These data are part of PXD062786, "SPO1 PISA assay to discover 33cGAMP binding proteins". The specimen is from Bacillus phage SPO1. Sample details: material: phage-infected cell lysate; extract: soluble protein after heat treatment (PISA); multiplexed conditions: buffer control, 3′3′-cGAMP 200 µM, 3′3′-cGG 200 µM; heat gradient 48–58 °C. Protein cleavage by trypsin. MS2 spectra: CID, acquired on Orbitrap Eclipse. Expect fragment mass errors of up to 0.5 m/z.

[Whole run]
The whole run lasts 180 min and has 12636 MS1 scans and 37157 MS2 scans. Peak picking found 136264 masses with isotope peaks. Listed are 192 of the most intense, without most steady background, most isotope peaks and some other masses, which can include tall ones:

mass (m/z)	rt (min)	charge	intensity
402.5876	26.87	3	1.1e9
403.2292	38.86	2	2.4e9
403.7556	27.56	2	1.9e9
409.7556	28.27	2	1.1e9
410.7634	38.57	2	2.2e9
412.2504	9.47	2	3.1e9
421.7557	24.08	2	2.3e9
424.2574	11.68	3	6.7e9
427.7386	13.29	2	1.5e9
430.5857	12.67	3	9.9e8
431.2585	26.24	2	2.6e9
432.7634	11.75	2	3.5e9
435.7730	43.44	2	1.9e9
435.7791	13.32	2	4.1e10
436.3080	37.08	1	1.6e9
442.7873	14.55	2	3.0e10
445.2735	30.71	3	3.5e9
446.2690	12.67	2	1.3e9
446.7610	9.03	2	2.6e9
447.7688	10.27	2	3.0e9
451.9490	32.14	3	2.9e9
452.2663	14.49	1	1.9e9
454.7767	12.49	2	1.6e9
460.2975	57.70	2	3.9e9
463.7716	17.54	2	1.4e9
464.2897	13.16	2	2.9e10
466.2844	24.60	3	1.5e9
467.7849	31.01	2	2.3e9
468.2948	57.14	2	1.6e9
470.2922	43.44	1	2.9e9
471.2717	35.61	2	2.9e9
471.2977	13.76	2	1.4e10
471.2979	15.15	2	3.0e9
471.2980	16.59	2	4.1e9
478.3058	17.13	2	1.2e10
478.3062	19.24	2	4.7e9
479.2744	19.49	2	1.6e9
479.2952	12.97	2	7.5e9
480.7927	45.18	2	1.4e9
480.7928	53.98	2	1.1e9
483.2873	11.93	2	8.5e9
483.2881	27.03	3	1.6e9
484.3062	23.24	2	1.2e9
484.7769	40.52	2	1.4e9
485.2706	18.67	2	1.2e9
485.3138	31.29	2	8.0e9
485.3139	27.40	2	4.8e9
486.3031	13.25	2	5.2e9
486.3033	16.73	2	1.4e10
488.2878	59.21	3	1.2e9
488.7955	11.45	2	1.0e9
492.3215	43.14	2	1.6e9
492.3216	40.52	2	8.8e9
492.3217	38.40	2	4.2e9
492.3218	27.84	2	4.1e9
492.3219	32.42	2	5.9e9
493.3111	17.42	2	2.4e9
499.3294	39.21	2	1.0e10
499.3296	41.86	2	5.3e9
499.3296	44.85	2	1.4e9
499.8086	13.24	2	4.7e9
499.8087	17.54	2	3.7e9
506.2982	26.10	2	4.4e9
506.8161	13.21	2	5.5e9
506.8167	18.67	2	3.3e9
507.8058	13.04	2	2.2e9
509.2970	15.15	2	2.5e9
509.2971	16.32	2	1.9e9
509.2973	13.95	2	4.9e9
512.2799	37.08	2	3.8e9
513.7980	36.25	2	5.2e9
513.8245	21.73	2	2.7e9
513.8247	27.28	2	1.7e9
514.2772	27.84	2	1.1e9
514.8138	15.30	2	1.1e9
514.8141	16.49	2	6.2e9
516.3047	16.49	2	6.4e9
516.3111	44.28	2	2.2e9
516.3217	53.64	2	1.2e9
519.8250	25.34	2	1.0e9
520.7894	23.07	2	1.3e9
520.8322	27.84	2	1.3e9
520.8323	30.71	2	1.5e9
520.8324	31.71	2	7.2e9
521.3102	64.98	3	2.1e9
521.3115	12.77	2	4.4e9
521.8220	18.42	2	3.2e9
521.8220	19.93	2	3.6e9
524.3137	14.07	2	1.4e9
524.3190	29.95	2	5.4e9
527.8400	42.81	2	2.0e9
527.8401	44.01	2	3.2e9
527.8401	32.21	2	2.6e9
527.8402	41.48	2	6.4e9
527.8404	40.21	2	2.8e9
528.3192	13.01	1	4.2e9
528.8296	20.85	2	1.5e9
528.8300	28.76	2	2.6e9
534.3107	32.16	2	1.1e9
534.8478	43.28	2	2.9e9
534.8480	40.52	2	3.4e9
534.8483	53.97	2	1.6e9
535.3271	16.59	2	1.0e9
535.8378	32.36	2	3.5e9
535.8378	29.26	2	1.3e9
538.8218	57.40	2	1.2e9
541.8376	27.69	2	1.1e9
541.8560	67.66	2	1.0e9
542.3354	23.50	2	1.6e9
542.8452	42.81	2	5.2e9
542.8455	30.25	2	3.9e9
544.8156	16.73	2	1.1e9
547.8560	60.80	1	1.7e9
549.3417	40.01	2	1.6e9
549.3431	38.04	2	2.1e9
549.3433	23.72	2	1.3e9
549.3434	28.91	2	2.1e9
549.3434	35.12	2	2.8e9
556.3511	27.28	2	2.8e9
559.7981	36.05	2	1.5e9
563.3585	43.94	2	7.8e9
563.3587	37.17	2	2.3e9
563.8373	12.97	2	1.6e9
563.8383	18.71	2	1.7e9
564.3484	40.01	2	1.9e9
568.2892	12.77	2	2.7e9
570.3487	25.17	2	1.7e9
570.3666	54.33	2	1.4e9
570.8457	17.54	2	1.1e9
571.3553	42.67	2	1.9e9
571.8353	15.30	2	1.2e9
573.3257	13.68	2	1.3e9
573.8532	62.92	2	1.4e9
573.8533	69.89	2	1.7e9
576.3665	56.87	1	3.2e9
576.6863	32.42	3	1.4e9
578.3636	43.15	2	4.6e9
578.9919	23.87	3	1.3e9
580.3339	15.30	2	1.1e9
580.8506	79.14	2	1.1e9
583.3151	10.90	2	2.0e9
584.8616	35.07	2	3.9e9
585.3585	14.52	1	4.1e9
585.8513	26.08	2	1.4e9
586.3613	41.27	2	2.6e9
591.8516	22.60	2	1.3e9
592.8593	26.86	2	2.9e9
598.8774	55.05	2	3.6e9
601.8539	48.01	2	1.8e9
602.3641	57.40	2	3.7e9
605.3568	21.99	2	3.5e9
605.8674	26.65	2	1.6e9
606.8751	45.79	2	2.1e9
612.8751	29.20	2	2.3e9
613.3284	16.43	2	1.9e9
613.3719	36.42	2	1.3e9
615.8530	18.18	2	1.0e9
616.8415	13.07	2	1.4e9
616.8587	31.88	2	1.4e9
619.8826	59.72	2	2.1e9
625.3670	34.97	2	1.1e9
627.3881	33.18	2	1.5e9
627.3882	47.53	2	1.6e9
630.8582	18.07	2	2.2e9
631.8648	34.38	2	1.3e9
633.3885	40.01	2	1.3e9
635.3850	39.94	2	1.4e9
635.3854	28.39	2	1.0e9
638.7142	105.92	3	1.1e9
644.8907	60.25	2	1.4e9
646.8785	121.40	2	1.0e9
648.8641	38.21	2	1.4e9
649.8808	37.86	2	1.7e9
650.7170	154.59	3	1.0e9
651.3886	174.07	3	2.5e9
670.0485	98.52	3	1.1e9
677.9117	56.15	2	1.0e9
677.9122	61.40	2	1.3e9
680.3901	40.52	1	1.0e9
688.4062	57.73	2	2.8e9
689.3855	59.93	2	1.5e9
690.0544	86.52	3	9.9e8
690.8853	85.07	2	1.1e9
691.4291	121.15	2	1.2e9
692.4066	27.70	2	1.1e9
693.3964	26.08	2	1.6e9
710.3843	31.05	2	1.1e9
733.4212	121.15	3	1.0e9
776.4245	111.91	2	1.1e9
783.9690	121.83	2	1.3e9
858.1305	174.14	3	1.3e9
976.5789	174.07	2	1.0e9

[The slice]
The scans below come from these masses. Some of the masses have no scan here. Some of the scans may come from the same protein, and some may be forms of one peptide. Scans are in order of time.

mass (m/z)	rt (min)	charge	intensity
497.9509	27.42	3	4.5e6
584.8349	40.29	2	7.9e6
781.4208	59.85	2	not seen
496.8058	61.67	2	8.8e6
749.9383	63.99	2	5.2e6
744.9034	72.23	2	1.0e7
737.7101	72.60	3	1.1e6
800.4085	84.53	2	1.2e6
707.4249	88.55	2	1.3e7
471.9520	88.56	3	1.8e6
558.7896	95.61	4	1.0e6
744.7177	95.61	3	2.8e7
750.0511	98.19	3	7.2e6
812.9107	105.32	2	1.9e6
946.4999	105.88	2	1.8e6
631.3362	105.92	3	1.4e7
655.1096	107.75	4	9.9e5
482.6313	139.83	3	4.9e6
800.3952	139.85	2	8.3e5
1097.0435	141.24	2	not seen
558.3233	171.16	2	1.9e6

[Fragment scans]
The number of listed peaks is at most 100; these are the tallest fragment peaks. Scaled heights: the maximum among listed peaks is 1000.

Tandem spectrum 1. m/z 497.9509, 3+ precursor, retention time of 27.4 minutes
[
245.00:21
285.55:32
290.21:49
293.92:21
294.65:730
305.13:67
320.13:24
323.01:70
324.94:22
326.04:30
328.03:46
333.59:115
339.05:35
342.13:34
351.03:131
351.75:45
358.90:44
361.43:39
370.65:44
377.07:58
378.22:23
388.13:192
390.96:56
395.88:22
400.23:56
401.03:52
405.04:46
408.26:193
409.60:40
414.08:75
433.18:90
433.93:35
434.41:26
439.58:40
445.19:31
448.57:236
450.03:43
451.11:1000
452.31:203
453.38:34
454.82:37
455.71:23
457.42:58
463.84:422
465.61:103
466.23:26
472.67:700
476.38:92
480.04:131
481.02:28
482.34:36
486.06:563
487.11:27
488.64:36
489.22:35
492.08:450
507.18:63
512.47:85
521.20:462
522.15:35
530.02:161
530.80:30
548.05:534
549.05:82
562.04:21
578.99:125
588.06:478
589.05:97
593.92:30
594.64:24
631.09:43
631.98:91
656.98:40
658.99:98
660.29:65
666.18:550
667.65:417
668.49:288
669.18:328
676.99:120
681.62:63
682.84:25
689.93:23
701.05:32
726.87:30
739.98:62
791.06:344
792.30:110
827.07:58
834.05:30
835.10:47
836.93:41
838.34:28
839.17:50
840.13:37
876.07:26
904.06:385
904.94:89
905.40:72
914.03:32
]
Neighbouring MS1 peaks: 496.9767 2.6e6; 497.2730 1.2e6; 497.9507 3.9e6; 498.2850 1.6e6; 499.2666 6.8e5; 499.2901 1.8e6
Assignment: (tmtpro)-QDENLHK(tmtpro)
Conf.: very high
Peaks accounted for:
* 451.11 = y1
* 294.65 = y2++
* 472.67 = y5++
* 548.05 = b2
* 588.06 = y2
* 521.20 = b6++
* 492.08 = precursor-H2O+++
* 904.06 = b5
* 791.06 = b4
* 408.26 = y4++
* 530.02 = y6++ or b2-H2O
* 351.03 = y3++
* 676.99 = b3
* 658.99 = b3-H2O
* 589.05 = y2 13C
* 433.18 = b1 or y1-H2O
* 904.94 = b5 13C
* 512.47 = b6-NH3++ or b6-H2O++
* 549.05 = b2 13C

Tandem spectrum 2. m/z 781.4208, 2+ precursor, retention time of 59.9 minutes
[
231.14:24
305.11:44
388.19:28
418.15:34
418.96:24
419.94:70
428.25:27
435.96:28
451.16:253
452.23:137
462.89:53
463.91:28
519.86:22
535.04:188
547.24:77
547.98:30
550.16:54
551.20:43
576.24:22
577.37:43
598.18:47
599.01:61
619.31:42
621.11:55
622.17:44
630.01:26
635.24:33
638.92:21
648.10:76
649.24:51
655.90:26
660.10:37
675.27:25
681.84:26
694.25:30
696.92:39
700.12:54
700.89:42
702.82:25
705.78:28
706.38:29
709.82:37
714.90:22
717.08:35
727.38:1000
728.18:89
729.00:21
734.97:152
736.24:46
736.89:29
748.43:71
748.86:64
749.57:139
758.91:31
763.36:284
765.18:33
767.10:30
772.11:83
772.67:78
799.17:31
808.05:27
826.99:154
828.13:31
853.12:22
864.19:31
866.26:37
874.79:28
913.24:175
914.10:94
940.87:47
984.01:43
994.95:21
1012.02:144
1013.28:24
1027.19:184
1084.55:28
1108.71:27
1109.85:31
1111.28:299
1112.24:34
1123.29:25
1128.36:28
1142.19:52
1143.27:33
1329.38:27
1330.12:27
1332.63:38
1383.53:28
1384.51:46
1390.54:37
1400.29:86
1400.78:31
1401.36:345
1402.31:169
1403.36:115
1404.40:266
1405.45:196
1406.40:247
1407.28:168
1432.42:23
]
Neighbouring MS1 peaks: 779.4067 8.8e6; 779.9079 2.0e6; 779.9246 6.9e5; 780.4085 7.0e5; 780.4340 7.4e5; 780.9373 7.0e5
Assignment: (tmtpro)-DDYENAVK(tmtpro)
Conf.: very high
Peaks accounted for:
* 1111.28 = b7
* 451.16 = y1
* 535.04 = b2
* 1027.19 = y6
* 826.99 = b4
* 734.97 = y4
* 1012.02 = b6
* 772.11 = precursor-H2O++
* 419.94 = b1
* 621.11 = y3
* 550.16 = y2
* 1142.19 = y7
* 1112.24 = b7 13C
* 1143.27 = y7 13C
* 828.13 = b4 13C
* 864.19 = y5

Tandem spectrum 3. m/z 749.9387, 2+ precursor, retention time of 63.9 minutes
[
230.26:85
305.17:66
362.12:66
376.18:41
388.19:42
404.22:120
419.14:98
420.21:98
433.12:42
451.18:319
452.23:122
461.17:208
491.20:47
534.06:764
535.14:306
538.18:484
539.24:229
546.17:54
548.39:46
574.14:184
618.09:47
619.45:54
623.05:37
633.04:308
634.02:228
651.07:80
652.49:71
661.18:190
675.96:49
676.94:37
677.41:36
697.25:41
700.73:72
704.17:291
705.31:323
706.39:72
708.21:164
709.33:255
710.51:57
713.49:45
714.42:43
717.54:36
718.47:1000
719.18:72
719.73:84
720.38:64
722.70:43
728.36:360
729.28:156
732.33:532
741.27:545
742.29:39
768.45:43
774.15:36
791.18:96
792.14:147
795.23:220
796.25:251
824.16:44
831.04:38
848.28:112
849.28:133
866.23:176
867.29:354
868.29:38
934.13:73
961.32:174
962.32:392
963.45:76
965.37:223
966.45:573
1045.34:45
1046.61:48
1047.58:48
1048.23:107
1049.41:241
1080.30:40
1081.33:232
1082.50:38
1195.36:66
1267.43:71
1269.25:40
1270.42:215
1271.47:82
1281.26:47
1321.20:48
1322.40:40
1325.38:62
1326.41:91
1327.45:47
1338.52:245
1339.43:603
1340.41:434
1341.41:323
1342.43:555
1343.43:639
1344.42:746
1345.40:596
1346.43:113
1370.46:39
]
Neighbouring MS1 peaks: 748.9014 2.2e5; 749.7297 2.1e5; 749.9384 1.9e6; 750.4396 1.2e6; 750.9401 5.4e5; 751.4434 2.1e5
Assignment: (tmtpro)-NDVASGISK(tmtpro)
Conf.: very high
Peaks accounted for:
* 534.06 = b2
* 538.18 = y2
* 451.18 = y1
* 633.04 = b3
* 535.14 = b2 13C
* 704.17 = b4
* 539.24 = y2 13C
* 965.37 = y7
* 795.23 = y5
* 866.23 = y6
* 961.32 = b7
* 708.21 = y4
* 849.28 = y6-NH3
* 452.23 = y1 13C
* 848.28 = b6
* 1048.23 = b8
* 419.14 = b1
* 791.18 = b5
* 433.12 = y1-H2O
* 774.15 = b5-NH3

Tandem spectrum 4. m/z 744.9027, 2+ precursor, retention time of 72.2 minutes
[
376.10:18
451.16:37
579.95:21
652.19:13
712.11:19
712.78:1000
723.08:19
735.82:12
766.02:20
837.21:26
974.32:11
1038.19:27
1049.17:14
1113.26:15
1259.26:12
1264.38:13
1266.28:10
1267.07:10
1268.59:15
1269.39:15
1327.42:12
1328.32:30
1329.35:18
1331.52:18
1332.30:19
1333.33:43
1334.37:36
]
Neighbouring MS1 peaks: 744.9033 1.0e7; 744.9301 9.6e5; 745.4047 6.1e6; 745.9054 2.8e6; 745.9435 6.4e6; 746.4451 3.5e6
Assignment: (tmtpro)-AM(ox)EAWEK(tmtpro)
Conf.: high
Peaks accounted for:
* 451.16 = y1
* 1038.19 = b6
* 837.21 = y4
* 579.95 = y2
* 766.02 = y3
* 723.08 = b4

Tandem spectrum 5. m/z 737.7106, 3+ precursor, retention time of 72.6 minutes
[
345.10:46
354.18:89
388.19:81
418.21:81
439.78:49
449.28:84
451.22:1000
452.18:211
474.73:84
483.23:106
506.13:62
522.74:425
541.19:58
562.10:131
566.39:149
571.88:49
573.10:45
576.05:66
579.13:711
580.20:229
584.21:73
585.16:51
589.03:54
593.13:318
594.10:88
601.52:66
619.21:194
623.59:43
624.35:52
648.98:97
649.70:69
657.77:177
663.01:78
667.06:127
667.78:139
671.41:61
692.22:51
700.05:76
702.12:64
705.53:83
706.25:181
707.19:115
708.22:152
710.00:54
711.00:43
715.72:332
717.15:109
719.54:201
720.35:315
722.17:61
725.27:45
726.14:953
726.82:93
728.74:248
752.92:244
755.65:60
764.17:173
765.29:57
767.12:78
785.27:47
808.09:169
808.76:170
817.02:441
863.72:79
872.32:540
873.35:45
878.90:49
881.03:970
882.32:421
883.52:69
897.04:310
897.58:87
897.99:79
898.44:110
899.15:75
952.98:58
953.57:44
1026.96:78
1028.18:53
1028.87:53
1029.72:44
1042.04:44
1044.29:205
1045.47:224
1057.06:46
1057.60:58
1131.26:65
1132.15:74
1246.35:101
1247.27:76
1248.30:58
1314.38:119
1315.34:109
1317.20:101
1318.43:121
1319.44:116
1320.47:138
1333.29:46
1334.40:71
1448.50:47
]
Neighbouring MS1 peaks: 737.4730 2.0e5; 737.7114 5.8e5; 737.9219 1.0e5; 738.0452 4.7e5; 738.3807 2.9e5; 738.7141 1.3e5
Assignment: (tmtpro)-QETAYFSDSNGQQK(tmtpro)
Conf.: very high
Peaks accounted for:
* 451.22 = y1
* 881.03 = b13++
* 579.13 = y2
* 817.02 = b12++
* 522.74 = b6++
* 897.04 = b5
* 752.92 = b11++
* 580.20 = y2 13C
* 452.18 = y1 13C
* 1044.29 = b6
* 706.25 = a4
* 657.77 = y9++
* 764.17 = y4
* 566.39 = b7++
* 562.10 = b2
* 667.06 = b9++
* 1314.38 = y9
* 1315.34 = y9 13C
* 717.15 = b4-NH3
* 483.23 = y6++
* 1246.35 = b8
* 354.18 = y3++
* 663.01 = b3
* 1247.27 = b8 13C
* 584.21 = y8++
* 1131.26 = b7
* 765.29 = y4 13C
* 1333.29 = b9
* 623.59 = b8++

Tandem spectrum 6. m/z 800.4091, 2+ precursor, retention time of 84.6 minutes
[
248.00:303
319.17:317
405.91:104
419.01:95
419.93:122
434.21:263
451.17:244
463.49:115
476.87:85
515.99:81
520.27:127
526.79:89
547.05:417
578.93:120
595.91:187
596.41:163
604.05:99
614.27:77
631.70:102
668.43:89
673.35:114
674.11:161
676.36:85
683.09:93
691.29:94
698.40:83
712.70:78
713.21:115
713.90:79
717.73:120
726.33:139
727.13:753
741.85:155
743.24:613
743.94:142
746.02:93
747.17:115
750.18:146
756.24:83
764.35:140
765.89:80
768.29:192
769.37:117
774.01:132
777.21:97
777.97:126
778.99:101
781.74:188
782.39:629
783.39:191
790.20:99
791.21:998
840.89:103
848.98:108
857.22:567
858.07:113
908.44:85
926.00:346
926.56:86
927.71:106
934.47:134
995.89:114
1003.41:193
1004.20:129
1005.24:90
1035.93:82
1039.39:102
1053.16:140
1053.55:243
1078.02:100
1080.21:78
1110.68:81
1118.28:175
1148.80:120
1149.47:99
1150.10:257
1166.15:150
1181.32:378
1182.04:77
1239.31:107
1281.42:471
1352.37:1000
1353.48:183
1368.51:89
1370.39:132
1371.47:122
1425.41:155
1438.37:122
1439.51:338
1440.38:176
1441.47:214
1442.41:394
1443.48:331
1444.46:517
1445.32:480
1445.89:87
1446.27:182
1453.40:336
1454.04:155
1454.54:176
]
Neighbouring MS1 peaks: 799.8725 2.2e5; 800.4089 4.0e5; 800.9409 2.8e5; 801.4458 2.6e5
Assignment: (tmtpro)-EYTVELAEEGR
Conf.: high
Peaks accounted for:
* 791.21 = precursor-H2O++
* 434.21 = b1
* 1003.41 = y9
* 674.11 = y6
* 1039.39 = b6
* 1149.47 = y10-NH3
* 1368.51 = b9
* 926.56 = b5
* 908.44 = b5-H2O
* 698.40 = b3
* 1110.68 = b7

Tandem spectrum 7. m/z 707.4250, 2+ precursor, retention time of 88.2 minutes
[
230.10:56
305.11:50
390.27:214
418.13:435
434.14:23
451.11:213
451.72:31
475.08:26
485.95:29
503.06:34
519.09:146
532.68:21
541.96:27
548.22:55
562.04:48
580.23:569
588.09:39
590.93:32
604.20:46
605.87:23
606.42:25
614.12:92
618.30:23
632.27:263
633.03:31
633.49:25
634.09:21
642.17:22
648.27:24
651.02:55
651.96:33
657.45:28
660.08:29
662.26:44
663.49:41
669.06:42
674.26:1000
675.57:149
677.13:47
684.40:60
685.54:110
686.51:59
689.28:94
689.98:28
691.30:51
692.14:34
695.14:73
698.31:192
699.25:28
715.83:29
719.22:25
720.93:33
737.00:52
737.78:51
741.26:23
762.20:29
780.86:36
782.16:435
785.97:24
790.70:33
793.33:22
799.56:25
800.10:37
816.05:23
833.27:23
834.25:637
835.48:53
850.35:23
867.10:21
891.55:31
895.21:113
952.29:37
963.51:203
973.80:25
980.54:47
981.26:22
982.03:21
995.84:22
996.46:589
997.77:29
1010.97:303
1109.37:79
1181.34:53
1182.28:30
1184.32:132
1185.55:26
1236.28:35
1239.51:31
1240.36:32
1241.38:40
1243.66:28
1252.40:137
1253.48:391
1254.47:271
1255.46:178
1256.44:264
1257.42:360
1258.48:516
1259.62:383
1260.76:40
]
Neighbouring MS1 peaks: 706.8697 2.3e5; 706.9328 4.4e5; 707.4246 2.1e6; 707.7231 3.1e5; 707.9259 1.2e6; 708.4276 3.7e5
Assignment: (tmtpro)-ITISDEK(tmtpro)
Conf.: very high
Peaks accounted for:
* 834.25 = b5
* 996.46 = y6
* 580.23 = y2
* 782.16 = y4
* 418.13 = b1
* 632.27 = b3
* 390.27 = a1
* 451.11 = y1
* 963.51 = b6
* 698.31 = precursor-H2O++
* 519.09 = b2
* 895.21 = y5
* 614.12 = b3-H2O
* 695.14 = y3
* 604.20 = a3
* 719.22 = b4
* 434.14 = y1-NH3

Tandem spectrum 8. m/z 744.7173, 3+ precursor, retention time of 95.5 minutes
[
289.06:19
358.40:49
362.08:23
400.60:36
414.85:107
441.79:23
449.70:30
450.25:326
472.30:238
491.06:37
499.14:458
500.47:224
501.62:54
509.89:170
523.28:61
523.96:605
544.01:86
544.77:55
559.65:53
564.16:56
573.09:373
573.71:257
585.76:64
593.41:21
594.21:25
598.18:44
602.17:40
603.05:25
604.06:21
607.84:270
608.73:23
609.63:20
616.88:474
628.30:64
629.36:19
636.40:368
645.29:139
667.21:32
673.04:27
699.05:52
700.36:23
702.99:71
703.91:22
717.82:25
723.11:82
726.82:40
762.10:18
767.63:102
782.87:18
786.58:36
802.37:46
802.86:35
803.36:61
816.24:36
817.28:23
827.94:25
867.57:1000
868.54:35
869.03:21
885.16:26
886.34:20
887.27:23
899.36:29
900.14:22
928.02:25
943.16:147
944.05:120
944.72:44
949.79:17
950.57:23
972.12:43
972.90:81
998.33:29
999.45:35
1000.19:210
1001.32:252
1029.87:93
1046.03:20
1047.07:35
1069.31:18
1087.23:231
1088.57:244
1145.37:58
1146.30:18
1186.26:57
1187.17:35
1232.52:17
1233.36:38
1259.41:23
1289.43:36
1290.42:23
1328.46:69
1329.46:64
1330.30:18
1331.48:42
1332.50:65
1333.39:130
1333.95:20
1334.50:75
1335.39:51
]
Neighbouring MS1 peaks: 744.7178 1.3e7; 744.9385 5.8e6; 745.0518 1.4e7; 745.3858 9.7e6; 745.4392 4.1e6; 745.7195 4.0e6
Assignment: (tmtpro)-GHTDIAFVSGPM(ox)AEPINR
Conf.: very high
Peaks accounted for:
* 867.57 = y16++ or b14++
* 523.96 = b7++
* 616.88 = b9++
* 499.14 = y4 or b2
* 573.09 = b8++
* 636.40 = b10-H2O++
* 450.25 = b6++
* 607.84 = b9-H2O++
* 472.30 = y8++
* 1087.23 = y10
* 500.47 = y9++
* 1000.19 = y9
* 943.16 = y8
* 645.29 = b10++
* 1333.39 = y12
* 414.85 = b5++
* 767.63 = b12++
* 1029.87 = b17++
* 544.01 = y10++
* 972.90 = b16++
* 1145.37 = b8
* 1186.26 = y11
* 699.05 = y6
* 1289.43 = b10
* 802.86 = b13++
* 1187.17 = y11 13C
* 667.21 = y12++
* 899.36 = b6
* 1290.42 = b10 13C
* 362.08 = b1
* 1146.30 = b8 13C
* 1232.52 = b9

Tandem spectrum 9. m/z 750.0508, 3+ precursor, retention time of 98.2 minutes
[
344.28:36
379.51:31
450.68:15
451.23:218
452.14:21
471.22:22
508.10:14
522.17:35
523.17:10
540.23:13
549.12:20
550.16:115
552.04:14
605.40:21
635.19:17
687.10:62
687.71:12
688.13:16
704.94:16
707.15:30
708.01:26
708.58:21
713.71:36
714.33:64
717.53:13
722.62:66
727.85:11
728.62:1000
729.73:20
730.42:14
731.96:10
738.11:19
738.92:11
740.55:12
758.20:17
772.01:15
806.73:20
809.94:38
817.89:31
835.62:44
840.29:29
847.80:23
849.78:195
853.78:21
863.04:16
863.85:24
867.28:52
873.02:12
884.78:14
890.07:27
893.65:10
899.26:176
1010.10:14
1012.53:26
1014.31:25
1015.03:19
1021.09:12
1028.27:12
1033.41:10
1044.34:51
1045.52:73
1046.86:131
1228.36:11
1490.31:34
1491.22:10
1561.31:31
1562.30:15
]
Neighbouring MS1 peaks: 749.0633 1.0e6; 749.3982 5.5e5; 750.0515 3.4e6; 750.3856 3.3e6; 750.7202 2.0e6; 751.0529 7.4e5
Assignment: (tmtpro)-SAEDM(ox)SSSLFDAHVK(tmtpro)
Conf.: very high
Peaks accounted for:
* 451.23 = y1
* 849.78 = b13++
* 899.26 = b14++
* 550.16 = y2
* 687.10 = y3
* 344.28 = y3++
* 1490.31 = b11
* 379.51 = y4++
* 1561.31 = b12
* 707.15 = b4
* 452.14 = y1 13C
* 1562.30 = b12 13C
* 1491.22 = b11 13C

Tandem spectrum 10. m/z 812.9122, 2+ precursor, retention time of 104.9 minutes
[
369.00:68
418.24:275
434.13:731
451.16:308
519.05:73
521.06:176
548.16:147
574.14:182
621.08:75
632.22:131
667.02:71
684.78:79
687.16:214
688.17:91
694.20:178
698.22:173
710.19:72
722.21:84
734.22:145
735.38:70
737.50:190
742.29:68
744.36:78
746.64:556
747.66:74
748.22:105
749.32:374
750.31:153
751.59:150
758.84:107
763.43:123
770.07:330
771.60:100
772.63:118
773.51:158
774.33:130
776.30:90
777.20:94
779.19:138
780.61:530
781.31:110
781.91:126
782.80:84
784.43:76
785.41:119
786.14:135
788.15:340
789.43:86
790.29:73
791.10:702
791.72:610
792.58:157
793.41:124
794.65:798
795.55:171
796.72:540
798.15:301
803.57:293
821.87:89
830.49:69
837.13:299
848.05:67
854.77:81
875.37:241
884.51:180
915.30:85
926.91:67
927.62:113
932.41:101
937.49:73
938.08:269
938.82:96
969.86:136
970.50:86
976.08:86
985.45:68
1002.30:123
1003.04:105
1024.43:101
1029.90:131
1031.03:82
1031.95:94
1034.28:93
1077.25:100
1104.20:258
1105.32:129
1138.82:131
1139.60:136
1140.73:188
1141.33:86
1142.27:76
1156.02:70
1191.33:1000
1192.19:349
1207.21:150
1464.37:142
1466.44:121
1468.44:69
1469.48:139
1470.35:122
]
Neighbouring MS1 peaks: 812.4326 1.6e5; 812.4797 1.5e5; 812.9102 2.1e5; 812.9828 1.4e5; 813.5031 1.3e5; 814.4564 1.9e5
Assignment: (tmtpro)-IGVLTSGGDSPGM(ox)N
Conf.: very high
Peaks accounted for:
* 1191.33 = b10
* 434.13 = y4
* 1192.19 = b10 13C
* 788.15 = b5
* 837.13 = y9
* 803.57 = precursor-H2O++
* 418.24 = b1
* 938.08 = y10
* 1104.20 = b9
* 875.37 = b6
* 687.16 = b4
* 574.14 = b3
* 521.06 = y5
* 1207.21 = y13
* 1105.32 = b9 13C
* 932.41 = b7
* 688.17 = b4 13C

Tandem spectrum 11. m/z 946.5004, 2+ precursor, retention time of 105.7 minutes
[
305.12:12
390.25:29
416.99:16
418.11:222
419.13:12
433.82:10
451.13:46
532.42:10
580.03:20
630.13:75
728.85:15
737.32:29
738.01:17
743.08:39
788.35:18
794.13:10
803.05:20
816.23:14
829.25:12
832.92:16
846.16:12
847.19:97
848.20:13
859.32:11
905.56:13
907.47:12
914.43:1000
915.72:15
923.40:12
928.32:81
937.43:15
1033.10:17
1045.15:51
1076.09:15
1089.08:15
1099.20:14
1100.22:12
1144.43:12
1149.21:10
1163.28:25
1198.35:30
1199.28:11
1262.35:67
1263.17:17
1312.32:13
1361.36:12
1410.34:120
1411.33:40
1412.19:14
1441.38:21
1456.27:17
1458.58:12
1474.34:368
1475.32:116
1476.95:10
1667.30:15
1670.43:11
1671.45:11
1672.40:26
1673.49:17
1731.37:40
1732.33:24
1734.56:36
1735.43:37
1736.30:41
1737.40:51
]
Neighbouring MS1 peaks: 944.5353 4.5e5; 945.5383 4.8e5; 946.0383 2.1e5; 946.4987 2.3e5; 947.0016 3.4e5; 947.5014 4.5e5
Assignment: (tmtpro)-IPDVSGM(ox)EYEK(tmtpro)
Conf.: very high
Peaks accounted for:
* 1474.34 = y10
* 418.11 = b1
* 1475.32 = y10 13C
* 630.13 = b3
* 1262.35 = y8
* 451.13 = y1
* 743.08 = y3
* 390.25 = a1
* 1163.28 = y7
* 1441.38 = b10
* 580.03 = y2
* 1263.17 = y8 13C
* 419.13 = b1 13C

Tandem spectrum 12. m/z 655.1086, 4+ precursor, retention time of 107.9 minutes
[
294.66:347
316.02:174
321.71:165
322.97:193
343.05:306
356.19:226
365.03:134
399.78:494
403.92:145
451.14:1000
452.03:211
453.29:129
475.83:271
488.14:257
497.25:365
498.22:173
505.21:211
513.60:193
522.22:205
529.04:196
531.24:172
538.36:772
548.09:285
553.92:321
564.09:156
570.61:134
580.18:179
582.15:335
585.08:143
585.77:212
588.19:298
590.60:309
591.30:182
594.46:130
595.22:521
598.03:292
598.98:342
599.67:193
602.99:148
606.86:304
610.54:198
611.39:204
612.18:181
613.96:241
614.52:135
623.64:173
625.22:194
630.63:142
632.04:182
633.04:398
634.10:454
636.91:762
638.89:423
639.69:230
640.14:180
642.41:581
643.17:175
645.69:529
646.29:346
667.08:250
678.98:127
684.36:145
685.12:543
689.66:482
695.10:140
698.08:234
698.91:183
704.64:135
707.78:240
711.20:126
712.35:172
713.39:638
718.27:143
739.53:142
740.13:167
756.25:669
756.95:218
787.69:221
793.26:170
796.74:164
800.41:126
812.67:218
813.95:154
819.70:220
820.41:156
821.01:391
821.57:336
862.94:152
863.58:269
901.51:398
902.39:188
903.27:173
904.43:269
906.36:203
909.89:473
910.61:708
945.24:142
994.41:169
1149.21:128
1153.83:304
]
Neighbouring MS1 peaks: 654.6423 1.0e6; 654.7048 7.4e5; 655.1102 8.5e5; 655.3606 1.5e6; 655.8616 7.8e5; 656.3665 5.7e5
Assignment: (tmtpro)-TVHSYTNDQQILDLPHK(tmtpro)
Conf.: very high
Peaks accounted for:
* 451.14 = y1
* 910.61 = b13++
* 756.25 = y10++
* 642.41 = b3
* 685.12 = y3
* 399.78 = y4++
* 634.10 = y8++
* 497.25 = b6++
* 294.66 = y2++
* 588.19 = y2
* 863.58 = y12++
* 452.03 = y1 13C
* 505.21 = b2
* 321.71 = b3++

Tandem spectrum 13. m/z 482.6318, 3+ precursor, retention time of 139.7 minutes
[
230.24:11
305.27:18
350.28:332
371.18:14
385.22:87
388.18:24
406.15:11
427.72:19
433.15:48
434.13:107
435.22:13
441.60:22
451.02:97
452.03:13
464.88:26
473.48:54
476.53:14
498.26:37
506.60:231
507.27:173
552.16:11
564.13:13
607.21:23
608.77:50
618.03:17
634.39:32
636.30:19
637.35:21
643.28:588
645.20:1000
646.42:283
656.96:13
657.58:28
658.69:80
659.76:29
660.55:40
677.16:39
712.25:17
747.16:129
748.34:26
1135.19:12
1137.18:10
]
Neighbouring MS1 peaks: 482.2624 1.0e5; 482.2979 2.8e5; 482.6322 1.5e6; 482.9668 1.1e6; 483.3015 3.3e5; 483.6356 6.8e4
Assignment: (tmtpro)-ELVTFTK(tmtpro)
Conf.: low
Peaks accounted for:
* 350.28 = y3++
* 506.60 = y6++
* 747.16 = b4
* 434.13 = b1
* 451.02 = y1
* 433.15 = y1-H2O
* 748.34 = b4 13C
* 452.03 = y1 13C
* 435.22 = b1 13C

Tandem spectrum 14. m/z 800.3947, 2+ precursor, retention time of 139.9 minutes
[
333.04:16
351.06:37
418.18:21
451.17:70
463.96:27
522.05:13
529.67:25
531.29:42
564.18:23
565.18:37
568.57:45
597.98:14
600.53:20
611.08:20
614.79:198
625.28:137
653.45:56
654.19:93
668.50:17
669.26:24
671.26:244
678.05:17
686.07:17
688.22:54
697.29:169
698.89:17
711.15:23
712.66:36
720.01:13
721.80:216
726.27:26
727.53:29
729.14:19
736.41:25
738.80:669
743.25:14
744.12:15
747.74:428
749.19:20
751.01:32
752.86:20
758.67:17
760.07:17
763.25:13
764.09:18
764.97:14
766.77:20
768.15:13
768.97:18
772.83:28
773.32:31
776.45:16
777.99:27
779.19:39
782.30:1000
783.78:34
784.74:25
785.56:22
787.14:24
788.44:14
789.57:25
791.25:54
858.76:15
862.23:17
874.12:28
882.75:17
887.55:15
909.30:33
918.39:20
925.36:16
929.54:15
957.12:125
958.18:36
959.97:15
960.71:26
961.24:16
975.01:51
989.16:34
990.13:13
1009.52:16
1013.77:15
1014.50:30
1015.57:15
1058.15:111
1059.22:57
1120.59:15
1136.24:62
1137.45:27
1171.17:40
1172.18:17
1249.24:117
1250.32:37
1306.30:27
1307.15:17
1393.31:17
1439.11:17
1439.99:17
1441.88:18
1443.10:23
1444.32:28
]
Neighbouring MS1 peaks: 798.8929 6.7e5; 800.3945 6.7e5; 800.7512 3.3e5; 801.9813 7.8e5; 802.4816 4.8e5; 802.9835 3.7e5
Assignment: (tmtpro)-ATYAYDFIGSTS
Conf.: high
Peaks accounted for:
* 1249.24 = b8
* 1136.24 = b7
* 791.25 = precursor-H2O++
* 351.06 = y4
* 1250.32 = b8 13C
* 989.16 = b6
* 874.12 = b5
* 463.96 = y5
* 1306.30 = b9
* 726.27 = y7
* 711.15 = b4
* 611.08 = y6
* 1307.15 = b9 13C
* 990.13 = b6 13C

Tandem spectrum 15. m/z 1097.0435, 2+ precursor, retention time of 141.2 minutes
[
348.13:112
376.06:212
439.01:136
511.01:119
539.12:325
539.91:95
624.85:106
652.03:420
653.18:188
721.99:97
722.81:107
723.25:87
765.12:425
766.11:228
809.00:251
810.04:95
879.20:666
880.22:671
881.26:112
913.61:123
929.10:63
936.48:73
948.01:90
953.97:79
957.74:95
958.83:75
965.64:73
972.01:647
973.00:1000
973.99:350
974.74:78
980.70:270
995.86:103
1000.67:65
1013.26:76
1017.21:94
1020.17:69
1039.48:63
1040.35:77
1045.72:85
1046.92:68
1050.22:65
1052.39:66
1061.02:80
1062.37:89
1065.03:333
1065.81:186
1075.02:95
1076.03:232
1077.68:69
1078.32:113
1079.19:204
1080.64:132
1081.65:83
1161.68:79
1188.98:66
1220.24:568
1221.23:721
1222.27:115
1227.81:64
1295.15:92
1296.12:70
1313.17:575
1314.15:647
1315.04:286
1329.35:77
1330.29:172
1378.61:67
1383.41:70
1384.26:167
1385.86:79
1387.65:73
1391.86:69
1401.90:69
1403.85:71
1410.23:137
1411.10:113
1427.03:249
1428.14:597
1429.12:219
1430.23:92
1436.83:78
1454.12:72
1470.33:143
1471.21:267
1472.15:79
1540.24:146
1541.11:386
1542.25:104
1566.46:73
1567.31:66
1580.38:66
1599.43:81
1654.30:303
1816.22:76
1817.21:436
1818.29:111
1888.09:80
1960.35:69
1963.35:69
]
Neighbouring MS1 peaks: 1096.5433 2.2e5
Assignment: (tmtpro)-AYLLNPEDYSPGETYR selected as M+1
Conf.: very high
Peaks accounted for:
* 879.20 = b5
* 972.01 = y8
* 1313.17 = y11
* 1220.24 = b8
* 765.12 = b4
* 652.03 = b3
* 539.12 = b2
* 809.00 = y7
* 766.11 = b4 13C
* 376.06 = b1
* 653.18 = b3 13C
* 1540.24 = y13
* 1470.33 = b10
* 1410.23 = y12-NH3
* 439.01 = y3
* 511.01 = a2
* 1411.10 = y12-NH3 13C
* 624.85 = y5
* 721.99 = y6
* 810.04 = y7 13C
* 1295.15 = y11-H2O
* 953.97 = y8-H2O
* 1383.41 = b9

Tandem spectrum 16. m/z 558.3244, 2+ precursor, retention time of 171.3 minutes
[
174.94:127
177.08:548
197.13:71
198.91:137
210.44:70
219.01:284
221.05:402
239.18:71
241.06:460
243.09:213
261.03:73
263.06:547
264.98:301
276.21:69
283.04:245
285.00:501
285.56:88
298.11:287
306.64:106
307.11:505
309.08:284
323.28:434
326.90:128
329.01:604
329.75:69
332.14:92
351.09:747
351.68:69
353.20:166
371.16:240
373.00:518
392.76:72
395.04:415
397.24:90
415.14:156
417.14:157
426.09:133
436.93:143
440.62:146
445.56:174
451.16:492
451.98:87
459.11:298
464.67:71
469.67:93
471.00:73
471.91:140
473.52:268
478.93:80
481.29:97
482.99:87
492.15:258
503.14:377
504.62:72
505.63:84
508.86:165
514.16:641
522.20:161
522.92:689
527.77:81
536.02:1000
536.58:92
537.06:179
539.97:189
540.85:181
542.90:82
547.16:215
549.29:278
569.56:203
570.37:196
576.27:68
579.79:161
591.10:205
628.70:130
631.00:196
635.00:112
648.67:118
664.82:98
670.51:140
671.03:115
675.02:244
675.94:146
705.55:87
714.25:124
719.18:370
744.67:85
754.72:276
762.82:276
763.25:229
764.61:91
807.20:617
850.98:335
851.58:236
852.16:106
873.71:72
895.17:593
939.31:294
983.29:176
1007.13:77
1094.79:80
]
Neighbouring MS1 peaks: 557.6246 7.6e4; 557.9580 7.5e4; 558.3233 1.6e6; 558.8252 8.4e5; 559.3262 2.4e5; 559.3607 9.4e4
Assignment: unidentified

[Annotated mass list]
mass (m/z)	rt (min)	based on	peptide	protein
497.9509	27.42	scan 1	(tmtpro)-QDENLHK(tmtpro)	-
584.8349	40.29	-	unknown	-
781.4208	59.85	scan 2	(tmtpro)-DDYENAVK(tmtpro)	-
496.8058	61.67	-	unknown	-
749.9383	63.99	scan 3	(tmtpro)-NDVASGISK(tmtpro)	-
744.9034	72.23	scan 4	(tmtpro)-AM(ox)EAWEK(tmtpro)	-
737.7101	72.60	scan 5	(tmtpro)-QETAYFSDSNGQQK(tmtpro)	-
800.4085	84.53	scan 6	(tmtpro)-EYTVELAEEGR	-
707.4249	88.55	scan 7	(tmtpro)-ITISDEK(tmtpro)	-
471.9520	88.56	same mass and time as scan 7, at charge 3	(tmtpro)-ITISDEK(tmtpro)	-
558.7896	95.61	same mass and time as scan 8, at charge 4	(tmtpro)-GHTDIAFVSGPM(ox)AEPINR	-
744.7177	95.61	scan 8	(tmtpro)-GHTDIAFVSGPM(ox)AEPINR	-
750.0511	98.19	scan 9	(tmtpro)-SAEDM(ox)SSSLFDAHVK(tmtpro)	-
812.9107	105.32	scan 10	(tmtpro)-IGVLTSGGDSPGM(ox)N	-
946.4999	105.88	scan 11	(tmtpro)-IPDVSGM(ox)EYEK(tmtpro)	-
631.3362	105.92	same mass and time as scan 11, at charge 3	(tmtpro)-IPDVSGM(ox)EYEK(tmtpro)	-
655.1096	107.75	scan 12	(tmtpro)-TVHSYTNDQQILDLPHK(tmtpro)	-
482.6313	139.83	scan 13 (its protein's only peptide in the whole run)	(tmtpro)-ELVTFTK(tmtpro) (uncertain)	Gp21.2 (B6V2S1), if the peptide is right (rests on one peptide)
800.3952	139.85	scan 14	(tmtpro)-ATYAYDFIGSTS	-
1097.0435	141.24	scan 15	(tmtpro)-AYLLNPEDYSPGETYR selected as M+1	-
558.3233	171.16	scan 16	unknown	-